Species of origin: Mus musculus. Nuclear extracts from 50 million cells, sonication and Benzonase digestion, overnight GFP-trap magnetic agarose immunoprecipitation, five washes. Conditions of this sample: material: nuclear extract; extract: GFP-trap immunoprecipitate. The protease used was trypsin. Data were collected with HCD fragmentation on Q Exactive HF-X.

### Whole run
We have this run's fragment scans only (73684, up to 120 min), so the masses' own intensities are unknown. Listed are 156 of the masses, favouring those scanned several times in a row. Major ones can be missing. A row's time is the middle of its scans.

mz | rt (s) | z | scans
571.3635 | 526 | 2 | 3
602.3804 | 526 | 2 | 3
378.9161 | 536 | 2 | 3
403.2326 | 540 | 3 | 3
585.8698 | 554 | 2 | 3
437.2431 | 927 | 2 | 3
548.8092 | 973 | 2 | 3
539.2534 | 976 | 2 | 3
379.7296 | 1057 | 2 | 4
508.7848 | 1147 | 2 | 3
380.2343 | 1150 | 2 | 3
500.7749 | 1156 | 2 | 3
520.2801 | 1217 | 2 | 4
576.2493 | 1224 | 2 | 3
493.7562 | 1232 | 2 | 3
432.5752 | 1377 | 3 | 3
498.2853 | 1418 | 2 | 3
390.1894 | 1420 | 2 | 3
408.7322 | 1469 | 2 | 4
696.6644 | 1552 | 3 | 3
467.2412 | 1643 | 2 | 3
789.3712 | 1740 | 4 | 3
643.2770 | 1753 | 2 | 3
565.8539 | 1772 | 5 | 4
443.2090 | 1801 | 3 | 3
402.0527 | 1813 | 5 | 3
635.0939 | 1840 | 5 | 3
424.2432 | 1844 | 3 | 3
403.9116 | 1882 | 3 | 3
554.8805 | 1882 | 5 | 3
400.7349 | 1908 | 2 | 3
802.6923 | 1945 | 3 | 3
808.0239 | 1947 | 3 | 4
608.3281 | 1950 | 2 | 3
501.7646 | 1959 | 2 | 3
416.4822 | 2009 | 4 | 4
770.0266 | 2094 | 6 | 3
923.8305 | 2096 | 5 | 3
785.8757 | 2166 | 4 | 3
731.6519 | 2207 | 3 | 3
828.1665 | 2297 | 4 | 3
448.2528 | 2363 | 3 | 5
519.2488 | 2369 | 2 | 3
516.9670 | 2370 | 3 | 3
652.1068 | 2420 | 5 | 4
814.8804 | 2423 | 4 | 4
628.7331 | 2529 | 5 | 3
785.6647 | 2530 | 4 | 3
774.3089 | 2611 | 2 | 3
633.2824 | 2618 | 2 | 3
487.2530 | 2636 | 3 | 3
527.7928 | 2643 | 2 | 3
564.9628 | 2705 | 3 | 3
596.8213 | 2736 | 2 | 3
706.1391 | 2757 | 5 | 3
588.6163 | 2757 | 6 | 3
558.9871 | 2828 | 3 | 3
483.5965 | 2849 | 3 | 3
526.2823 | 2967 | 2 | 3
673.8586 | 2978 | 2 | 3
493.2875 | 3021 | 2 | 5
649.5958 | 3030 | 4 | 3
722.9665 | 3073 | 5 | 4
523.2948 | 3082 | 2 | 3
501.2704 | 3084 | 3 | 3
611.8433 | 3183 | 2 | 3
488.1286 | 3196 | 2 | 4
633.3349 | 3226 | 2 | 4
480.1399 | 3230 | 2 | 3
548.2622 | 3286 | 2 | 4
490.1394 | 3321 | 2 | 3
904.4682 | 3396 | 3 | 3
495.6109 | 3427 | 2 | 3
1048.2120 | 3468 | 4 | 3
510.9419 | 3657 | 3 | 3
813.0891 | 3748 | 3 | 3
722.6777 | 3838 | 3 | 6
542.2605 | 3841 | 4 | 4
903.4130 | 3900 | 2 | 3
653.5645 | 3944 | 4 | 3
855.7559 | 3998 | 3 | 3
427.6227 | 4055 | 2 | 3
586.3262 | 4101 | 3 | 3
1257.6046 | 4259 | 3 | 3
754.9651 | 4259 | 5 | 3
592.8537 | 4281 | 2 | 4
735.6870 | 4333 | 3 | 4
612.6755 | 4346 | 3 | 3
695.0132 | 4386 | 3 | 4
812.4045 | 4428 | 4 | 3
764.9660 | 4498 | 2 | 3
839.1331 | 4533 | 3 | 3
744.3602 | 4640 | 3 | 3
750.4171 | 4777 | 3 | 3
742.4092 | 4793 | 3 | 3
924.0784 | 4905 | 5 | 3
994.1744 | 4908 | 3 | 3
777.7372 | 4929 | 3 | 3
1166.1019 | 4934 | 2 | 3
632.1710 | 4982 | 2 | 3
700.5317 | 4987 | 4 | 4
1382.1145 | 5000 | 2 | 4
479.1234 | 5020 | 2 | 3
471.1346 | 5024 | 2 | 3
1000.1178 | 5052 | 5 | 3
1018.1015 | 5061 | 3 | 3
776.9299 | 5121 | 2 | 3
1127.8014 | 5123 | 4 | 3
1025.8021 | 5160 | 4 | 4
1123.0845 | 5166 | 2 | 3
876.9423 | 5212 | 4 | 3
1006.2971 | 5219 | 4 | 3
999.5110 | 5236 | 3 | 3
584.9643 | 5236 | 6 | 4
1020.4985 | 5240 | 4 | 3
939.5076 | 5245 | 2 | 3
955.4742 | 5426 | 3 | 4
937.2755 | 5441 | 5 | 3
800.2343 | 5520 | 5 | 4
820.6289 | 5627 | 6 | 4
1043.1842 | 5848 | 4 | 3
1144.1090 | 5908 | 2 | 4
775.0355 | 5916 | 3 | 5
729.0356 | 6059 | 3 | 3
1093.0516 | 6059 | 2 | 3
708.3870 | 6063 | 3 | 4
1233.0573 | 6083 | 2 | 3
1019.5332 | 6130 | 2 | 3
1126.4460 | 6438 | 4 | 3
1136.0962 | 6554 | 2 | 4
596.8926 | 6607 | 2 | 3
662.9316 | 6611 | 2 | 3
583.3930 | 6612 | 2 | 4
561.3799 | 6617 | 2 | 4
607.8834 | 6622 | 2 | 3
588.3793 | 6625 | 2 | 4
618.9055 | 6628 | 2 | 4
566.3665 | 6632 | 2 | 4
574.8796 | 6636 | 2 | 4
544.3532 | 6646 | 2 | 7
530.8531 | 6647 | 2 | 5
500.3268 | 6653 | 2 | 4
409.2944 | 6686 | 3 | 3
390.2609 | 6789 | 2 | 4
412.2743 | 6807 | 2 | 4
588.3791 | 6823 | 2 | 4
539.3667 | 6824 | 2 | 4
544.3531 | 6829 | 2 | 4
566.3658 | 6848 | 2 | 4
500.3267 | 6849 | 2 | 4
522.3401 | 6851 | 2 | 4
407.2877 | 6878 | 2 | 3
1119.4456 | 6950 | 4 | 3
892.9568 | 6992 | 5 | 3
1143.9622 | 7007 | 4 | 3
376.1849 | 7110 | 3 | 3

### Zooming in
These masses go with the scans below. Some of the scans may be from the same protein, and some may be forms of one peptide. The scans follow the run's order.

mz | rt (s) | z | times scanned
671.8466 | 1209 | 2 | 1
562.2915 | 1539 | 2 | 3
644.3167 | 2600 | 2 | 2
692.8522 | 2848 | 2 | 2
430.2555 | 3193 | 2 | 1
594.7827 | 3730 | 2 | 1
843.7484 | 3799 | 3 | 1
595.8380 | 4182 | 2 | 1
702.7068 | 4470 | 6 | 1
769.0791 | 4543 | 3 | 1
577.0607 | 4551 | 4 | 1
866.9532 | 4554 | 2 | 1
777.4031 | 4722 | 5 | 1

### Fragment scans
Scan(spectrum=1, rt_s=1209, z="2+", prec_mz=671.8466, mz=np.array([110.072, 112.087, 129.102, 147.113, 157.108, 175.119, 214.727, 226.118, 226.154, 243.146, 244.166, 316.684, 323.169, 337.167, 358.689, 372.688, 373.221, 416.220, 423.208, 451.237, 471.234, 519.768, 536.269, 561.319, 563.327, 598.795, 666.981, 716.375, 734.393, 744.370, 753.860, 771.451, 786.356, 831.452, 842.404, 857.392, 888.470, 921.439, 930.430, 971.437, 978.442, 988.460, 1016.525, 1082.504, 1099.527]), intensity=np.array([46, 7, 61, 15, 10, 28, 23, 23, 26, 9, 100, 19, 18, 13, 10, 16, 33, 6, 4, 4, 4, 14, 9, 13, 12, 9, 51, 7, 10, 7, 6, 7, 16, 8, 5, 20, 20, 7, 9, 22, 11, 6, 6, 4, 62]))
Putative IDs: {"NRAEEWANKPK": 0.98}
From: Probable E3 ubiquitin-protein ligase IRF2BPL (Irf2bpl, Q8K3X4)
What each peak is: immonium R-NH3 (112.087) | y1-H2O (129.102) | y1 (147.113) | y2-H2O (226.154) | y2 (244.166) | b4 (471.234) | b10(2+) (598.795) | b6 (786.356) | b7 (857.392) | b8 (971.437) | b9-NH3 (1082.504) | b9 (1099.527)

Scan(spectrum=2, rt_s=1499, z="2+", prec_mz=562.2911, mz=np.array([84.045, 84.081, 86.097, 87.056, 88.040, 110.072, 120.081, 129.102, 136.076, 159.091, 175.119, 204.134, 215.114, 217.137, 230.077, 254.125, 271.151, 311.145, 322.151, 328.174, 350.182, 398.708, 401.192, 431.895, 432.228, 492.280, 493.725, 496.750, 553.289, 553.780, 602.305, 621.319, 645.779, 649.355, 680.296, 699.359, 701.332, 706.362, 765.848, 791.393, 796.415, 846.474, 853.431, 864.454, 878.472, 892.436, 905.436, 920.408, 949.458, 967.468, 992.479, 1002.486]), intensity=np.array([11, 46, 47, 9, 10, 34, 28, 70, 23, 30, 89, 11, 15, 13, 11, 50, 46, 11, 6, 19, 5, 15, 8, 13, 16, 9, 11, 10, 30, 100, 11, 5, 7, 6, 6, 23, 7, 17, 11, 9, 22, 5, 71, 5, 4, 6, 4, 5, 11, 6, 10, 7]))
Putative IDs: {"NRGPPPSWGR": 0.99}
From: Serine/arginine-rich splicing factor 3 (Srsf3, P84104)
What each peak is: a1 (87.056) | immonium W (159.091) | y1 (175.119) | y2-NH3 (215.114) | b2-NH3 (254.125) | b2 (271.151) | b3-NH3 (311.145) | b3 (328.174) | y6(2+) (350.182) | y7(2+) (398.708) | y3-NH3 (401.192) | y9-NH3(2+) (496.750) | p-H2O(2+) (553.289) | p-NH3(2+) (553.780) | y5 (602.305) | y6 (699.359) | b7 (706.362) | y7 (796.415) | y8 (853.431) | b8 (892.436) | b9 (949.458)

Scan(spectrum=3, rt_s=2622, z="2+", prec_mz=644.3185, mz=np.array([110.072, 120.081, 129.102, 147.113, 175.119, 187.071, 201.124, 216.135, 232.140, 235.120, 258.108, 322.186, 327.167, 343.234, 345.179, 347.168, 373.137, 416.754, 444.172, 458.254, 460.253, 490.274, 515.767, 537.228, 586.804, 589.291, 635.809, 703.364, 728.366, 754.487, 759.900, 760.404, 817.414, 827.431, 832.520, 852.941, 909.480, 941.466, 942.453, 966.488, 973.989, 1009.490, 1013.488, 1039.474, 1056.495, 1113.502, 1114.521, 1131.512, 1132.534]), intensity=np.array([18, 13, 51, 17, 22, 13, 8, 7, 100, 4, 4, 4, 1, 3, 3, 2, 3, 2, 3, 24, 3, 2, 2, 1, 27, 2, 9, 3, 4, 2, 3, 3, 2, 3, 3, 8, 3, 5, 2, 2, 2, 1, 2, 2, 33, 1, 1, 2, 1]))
Putative IDs: {"DAADAVRELDGR": 0.99}
From: Serine/arginine-rich splicing factor 3 (Srsf3, P84104)
What each peak is: y1 (175.119) | b2 (187.071) | y2 (232.140) | b3 (258.108) | y3 (347.168) | b4 (373.137) | b5 (444.172) | y8(2+) (458.254) | y4 (460.253) | y9(2+) (515.767) | y11(2+) (586.804) | y5 (589.291) | p-NH3(2+) (635.809) | y6-NH3 (728.366) | y7-NH3 (827.431) | b9 (941.466) | b10-NH3 (1039.474) | b10 (1056.495)

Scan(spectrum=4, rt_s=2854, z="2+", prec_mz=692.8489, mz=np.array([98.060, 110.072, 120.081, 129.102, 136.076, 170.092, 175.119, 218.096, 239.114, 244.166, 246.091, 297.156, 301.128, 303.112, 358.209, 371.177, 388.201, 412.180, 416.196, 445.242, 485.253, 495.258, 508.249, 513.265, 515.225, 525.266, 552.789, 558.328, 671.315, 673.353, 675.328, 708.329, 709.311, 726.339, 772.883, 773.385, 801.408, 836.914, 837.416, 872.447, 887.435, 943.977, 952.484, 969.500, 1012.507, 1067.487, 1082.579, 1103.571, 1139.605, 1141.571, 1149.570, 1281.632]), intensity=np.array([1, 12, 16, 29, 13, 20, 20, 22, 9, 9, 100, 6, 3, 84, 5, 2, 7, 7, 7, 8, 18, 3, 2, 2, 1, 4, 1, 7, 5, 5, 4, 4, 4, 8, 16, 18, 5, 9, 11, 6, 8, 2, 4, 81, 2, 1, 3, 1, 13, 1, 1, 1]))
Putative IDs: {"NMGLPAQDLSNPK": 0.99}
From: TERF1-interacting nuclear factor 2 (Tinf2, Q9QXG9)
What each peak is: y1-H2O (129.102) | a2 (218.096) | y2 (244.166) | b2 (246.091) | int. PAQ (297.156) | b3 (303.112) | y3 (358.209) | a4 (388.201) | int. PAQD (412.180) | b4 (416.196) | y4 (445.242) | y9(2+) (485.253) | int. PAQDL (525.266) | y5 (558.328) | y6 (673.353) | y7 (801.408) | y8 (872.447) | y9 (969.500) | y10 (1082.579) | y11 (1139.605)

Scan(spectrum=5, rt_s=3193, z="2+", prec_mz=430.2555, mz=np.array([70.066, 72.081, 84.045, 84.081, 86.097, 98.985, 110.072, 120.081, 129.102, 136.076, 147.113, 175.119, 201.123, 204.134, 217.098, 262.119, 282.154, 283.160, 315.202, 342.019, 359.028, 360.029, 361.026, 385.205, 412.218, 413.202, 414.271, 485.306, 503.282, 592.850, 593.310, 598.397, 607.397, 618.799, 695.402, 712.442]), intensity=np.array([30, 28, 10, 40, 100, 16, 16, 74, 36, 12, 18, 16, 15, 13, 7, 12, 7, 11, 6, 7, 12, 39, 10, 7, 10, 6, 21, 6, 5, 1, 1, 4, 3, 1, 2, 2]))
Putative IDs: {"FNLAPLGK": 0.99}
From: TERF1-interacting nuclear factor 2 (Tinf2, Q9QXG9)
What each peak is: immonium P (70.066) | immonium K-NH3 (84.081) | immonium L/I (86.097) | immonium F (120.081) | y1-H2O (129.102) | y1 (147.113) | y2 (204.134) | b2 (262.119) | y4 (414.271) | y5 (485.306) | y6 (598.397) | y7-NH3 (695.402) | y7 (712.442)

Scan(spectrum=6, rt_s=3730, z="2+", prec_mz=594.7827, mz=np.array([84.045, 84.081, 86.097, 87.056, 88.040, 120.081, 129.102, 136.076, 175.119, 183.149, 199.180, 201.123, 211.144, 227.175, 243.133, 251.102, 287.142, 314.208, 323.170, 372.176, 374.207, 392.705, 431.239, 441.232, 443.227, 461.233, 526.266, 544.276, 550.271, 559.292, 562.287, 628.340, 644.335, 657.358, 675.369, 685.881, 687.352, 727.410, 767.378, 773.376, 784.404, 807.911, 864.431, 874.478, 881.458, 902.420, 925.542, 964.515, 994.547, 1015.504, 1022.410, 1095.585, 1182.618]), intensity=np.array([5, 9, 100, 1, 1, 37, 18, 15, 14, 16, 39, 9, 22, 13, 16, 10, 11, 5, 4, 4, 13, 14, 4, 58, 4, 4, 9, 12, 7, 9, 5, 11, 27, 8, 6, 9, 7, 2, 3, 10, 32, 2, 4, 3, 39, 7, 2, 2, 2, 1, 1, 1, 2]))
Putative IDs: {"(+42.01)-MLEEPEAATR": 0.99}
From: Chromatin assembly factor 1 subunit A (Chaf1a, Q9QWF0)
What each peak is: immonium E-H2O (84.045) | immonium L/I (86.097) | y1 (175.119) | b2 (287.142) | int. LEE (372.176) | y6 (644.335) | y7 (773.376) | y8 (902.420) | y9 (1015.504)

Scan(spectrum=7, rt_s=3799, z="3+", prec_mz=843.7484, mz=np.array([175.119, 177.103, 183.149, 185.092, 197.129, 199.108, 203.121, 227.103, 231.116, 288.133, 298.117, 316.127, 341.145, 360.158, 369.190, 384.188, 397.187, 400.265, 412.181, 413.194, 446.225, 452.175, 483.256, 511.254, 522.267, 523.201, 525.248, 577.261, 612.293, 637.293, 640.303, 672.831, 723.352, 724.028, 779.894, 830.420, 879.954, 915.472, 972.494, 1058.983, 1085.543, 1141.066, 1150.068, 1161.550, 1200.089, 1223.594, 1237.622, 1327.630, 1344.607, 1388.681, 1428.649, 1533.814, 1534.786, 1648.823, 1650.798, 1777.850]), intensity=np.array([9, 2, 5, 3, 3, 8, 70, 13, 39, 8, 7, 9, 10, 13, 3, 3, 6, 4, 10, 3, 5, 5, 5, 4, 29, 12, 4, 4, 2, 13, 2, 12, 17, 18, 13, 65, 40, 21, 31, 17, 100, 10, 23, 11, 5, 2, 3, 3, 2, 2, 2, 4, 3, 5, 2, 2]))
Putative IDs: {"MVEPENAVTITPLRPEDDYSPR": 0.99}
From: Protein scribble homolog (Scrib, Q80U72)
What each peak is: y1 (175.119) | int. SP (185.092) | int. TP (199.108) | a2 (203.121) | int. EP (227.103) | b2 (231.116) | int. PEN (341.145) | b3 (360.158) | int. PENA (412.181) | int. PENAV (511.254) | y4 (522.267) | y5 (637.293) | y11(2+) (672.831) | y12(2+) (723.352) | y19(3+) (724.028) | y13(2+) (779.894) | y14(2+) (830.420) | y15(2+) (879.954) | y16(2+) (915.472) | y17(2+) (972.494) | y19(2+) (1085.543) | y20-H2O(2+) (1141.066) | y20(2+) (1150.068) | y11-NH3 (1327.630) | b14-H2O (1533.814) | b14-NH3 (1534.786)

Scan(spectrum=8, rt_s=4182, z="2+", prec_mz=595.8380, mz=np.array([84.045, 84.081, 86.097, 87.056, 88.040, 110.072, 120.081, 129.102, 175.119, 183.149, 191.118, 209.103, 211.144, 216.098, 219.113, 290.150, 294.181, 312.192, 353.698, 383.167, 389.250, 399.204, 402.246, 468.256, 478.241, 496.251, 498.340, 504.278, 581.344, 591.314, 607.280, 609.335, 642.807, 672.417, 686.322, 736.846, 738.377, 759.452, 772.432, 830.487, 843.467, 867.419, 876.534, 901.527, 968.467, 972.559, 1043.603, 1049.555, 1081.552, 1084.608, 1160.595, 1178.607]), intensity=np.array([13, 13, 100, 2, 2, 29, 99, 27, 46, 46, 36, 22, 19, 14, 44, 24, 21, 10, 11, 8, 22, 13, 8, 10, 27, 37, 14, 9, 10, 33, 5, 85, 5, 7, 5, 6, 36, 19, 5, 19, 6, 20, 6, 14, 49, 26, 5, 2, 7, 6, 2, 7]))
Putative IDs: {"FAAAASWLVVR": 0.99}
From: TERF1-interacting nuclear factor 2 (Tinf2, Q9QXG9)
What each peak is: immonium L/I (86.097) | immonium F (120.081) | y1 (175.119) | a2 (191.118) | b2 (219.113) | b3 (290.150) | y5 (672.417) | y6 (759.452) | y7 (830.487) | y8 (901.527) | y9 (972.559) | y10 (1043.603)
Probable second peptide in the scan: HASSILPITEFSDITR (3+, m/z 596.32): b2 (209.103) | b4 (383.167) | y3 (389.250) | b5 (496.251) | y4 (504.278) | b6 (609.335) | y6 (738.377) | y7 (867.419) | y8 (968.467) | y9 (1081.552) | y10 (1178.607)

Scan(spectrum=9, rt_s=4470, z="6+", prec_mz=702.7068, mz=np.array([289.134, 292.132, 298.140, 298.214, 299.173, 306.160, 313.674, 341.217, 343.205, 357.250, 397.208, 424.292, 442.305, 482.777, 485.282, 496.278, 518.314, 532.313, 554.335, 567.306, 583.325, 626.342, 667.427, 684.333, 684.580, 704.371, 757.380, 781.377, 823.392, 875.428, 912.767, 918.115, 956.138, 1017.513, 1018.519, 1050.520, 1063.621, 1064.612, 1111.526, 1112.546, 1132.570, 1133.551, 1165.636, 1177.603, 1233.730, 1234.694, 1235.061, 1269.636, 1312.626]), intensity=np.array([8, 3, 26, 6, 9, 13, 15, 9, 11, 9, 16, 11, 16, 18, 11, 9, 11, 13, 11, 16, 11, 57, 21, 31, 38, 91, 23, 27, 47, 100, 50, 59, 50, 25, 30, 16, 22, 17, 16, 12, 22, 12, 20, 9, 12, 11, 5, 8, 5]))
Putative IDs: {"ISKLPQPEAVVALLQGVQTDREGPTAGWHNGPHTPWAPR": 0.90}
From: Protein scribble homolog (Scrib, Q80U72)
What each peak is: int. PEA (298.140) | int. ALL (298.214) | int. LQG (299.173) | y5(2+) (313.674) | int. AVVA (341.217) | y3 (343.205) | int. PEAV (397.208) | b4-H2O (424.292) | b4 (442.305) | b9(2+) (482.777) | int. PEAVV (496.278) | b10(2+) (532.313) | y5 (626.342) | b6 (667.427) | y22(3+) (823.392) | y24(3+) (875.428) | y25(3+) (918.115) | y9 (1018.519) | b10 (1063.621) | y20-NH3(2+) (1111.526) | y10 (1132.570) | b12 (1233.730) | y11 (1269.636) | y24(2+) (1312.626)

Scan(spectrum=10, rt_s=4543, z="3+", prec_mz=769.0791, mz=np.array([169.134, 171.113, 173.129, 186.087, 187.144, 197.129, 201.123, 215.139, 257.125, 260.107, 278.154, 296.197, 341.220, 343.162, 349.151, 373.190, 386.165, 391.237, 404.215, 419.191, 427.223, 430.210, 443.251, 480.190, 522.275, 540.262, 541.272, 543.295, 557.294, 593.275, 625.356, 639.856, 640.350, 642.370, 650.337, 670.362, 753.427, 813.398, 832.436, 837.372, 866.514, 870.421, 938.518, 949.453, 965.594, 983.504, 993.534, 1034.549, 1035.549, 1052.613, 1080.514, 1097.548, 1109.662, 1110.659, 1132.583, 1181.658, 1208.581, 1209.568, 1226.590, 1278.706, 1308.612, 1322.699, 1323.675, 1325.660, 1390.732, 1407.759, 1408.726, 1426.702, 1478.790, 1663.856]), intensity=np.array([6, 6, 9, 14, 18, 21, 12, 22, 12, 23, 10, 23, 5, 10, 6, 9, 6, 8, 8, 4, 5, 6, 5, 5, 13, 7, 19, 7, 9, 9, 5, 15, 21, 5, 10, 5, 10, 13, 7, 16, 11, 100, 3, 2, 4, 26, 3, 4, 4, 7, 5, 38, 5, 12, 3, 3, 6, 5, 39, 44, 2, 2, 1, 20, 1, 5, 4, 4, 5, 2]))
Putative IDs: {"GIMQLVGQAEPESVLLVHGEAK": 0.99}
From: Integrator complex subunit 11 (Ints11, Q9CWS4)
What each peak is: b2 (171.113) | y2-NH3 (201.123) | int. GQA (257.125) | int. QLV (341.220) | int. IMQ (373.190) | int. GQAE (386.165) | y4 (404.215) | b4 (430.210) | y5 (541.272) | b5 (543.295) | y12(2+) (639.856) | y6 (640.350) | b6 (642.370) | y7 (753.427) | y16(2+) (832.436) | y8 (866.514) | y18(2+) (938.518) | y9 (965.594) | y19-H2O(2+) (993.534) | b20-H2O(2+) (1035.549) | y10 (1052.613) | y11 (1181.658) | y12 (1278.706) | y13-NH3 (1390.732) | y13 (1407.759) | y14 (1478.790) | y16 (1663.856)

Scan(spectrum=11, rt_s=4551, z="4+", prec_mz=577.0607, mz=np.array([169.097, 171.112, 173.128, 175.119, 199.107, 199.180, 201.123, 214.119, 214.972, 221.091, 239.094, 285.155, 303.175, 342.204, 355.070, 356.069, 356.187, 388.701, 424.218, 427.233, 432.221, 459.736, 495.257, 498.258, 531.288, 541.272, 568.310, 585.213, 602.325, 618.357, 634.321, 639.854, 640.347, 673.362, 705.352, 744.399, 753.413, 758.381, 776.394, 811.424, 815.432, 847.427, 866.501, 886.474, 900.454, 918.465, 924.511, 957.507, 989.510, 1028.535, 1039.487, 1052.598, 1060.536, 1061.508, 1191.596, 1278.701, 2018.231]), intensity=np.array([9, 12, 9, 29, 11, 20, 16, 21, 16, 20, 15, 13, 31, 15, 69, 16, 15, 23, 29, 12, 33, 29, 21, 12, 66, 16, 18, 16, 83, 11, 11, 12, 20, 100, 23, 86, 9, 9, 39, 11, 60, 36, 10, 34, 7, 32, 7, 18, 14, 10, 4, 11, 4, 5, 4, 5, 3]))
Same neutral mass as scan 10, at another charge and at about the same time. The peaks in common include scan 10's b2, y5, y6, y7, y8, y10, y12 and y12(2+).
Putative IDs: {"GIMQLVGQAEPESVLLVHGEAK": 0.90}
From: Integrator complex subunit 11 (Ints11, Q9CWS4)
What each peak is: b2 (171.112) | y2-NH3 (201.123) | y6(3+) (214.119) | y5 (541.272) | y12(2+) (639.854) | y6 (640.347) | y7 (753.413) | y8 (866.501) | y10 (1052.598) | y12 (1278.701)

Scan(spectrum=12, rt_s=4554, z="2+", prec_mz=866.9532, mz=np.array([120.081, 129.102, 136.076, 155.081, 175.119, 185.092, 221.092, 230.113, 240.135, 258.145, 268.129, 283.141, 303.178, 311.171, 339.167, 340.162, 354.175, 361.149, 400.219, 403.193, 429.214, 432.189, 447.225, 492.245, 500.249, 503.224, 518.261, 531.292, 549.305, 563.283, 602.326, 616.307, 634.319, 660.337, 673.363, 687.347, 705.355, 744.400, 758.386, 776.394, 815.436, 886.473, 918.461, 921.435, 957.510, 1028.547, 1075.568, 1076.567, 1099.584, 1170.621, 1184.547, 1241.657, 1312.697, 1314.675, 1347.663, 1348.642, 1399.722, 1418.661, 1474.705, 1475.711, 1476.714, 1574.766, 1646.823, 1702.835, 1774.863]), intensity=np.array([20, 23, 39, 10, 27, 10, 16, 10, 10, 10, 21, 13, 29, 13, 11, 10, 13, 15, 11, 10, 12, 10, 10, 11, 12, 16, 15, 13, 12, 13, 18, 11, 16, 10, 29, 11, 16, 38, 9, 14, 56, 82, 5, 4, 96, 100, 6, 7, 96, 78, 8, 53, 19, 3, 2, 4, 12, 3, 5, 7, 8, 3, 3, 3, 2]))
Putative IDs: {"YGLSAAAAAAAAAAAVEQR": 0.99}
From: Probable E3 ubiquitin-protein ligase IRF2BPL (Irf2bpl, Q8K3X4)
What each peak is: immonium Y (136.076) | y1 (175.119) | b2 (221.092) | int. SAA (230.113) | int. GLS-H2O (240.135) | int. GLS (258.145) | y2 (303.178) | b4-H2O (403.193) | b5 (492.245) | y4 (531.292) | b6 (563.283) | y5 (602.326) | b7-H2O (616.307) | b7 (634.319) | y6 (673.363) | b8-H2O (687.347) | b8 (705.355) | y7 (744.400) | b9-H2O (758.386) | b9 (776.394) | y8 (815.436) | y9 (886.473) | b11 (918.461) | y10 (957.510) | y11 (1028.547) | y12 (1099.584) | y13 (1170.621) | y14 (1241.657) | y15 (1312.697) | y16 (1399.722)

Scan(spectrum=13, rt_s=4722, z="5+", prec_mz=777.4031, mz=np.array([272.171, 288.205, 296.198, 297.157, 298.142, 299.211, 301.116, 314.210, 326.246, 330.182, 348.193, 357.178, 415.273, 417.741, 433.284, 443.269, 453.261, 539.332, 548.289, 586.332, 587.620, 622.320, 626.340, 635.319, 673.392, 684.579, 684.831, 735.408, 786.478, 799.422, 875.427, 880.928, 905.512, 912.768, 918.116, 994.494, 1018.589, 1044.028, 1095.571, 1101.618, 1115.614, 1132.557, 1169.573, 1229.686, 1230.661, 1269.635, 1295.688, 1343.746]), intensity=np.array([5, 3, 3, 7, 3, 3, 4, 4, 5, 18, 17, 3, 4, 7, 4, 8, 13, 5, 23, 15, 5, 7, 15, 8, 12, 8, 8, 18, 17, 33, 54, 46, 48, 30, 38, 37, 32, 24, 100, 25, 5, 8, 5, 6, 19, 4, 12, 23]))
Compared with scan 9, the neutral mass is about 328.22 Da lighter. Shared peaks include scan 9's y5, y10, y11, y24(3+) and y25(3+). Moved by the same mass: that scan's b10 to 735.408 (b7 here), b12 to 905.512 (b9 here).
Putative IDs: {"LPQPEAVVALLQGVQTDREGPTAGWHNGPHTPWAPR": 0.90}
From: Protein scribble homolog (Scrib, Q80U72)
What each peak is: y2 (272.171) | int. PEA (298.142) | int. PQPEAV (622.320) | y5 (626.340) | y11(2+) (635.319) | b7 (735.408) | y24(3+) (875.427) | b9 (905.512) | y25(3+) (918.116) | b10 (1018.589) | y10 (1132.557) | y11 (1269.635)

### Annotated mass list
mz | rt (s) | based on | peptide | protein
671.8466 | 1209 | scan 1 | NRAEEWANKPK | Irf2bpl
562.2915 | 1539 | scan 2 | NRGPPPSWGR | Srsf3
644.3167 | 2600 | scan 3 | DAADAVRELDGR | Srsf3
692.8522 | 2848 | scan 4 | NMGLPAQDLSNPK | Tinf2
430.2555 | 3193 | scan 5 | FNLAPLGK | Tinf2
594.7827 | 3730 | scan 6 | (+42.01)-MLEEPEAATR | Chaf1a
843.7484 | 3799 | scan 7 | MVEPENAVTITPLRPEDDYSPR | Scrib
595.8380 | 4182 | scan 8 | FAAAASWLVVR | Tinf2
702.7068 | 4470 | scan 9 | ISKLPQPEAVVALLQGVQTDREGPTAGWHNGPHTPWAPR | Scrib
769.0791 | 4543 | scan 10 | GIMQLVGQAEPESVLLVHGEAK | Ints11
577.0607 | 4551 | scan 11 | GIMQLVGQAEPESVLLVHGEAK | Ints11
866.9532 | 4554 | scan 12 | YGLSAAAAAAAAAAAVEQR | Irf2bpl
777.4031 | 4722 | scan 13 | LPQPEAVVALLQGVQTDREGPTAGWHNGPHTPWAPR | Scrib

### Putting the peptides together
- Scans 1 and 12: 2 peptides of Probable E3 ubiquitin-protein ligase IRF2BPL (Irf2bpl, Q8K3X4). These scans cover residues 130-148 and 342-352 of its 775 residues.
- Scans 2 and 3: 2 peptides of Serine/arginine-rich splicing factor 3 (Srsf3, P84104). These scans cover residues 58-69 and 89-98 of its 164 residues.
- Scans 4, 5 and 8: 3 peptides of TERF1-interacting nuclear factor 2 (Tinf2, Q9QXG9). These scans cover residues 14-24, 245-252 and 279-291 of its 341 residues.
- Scans 7, 9 and 13: 3 peptides of Protein scribble homolog (Scrib, Q80U72). These scans cover residues 615-653 and 802-823 of its 1665 residues.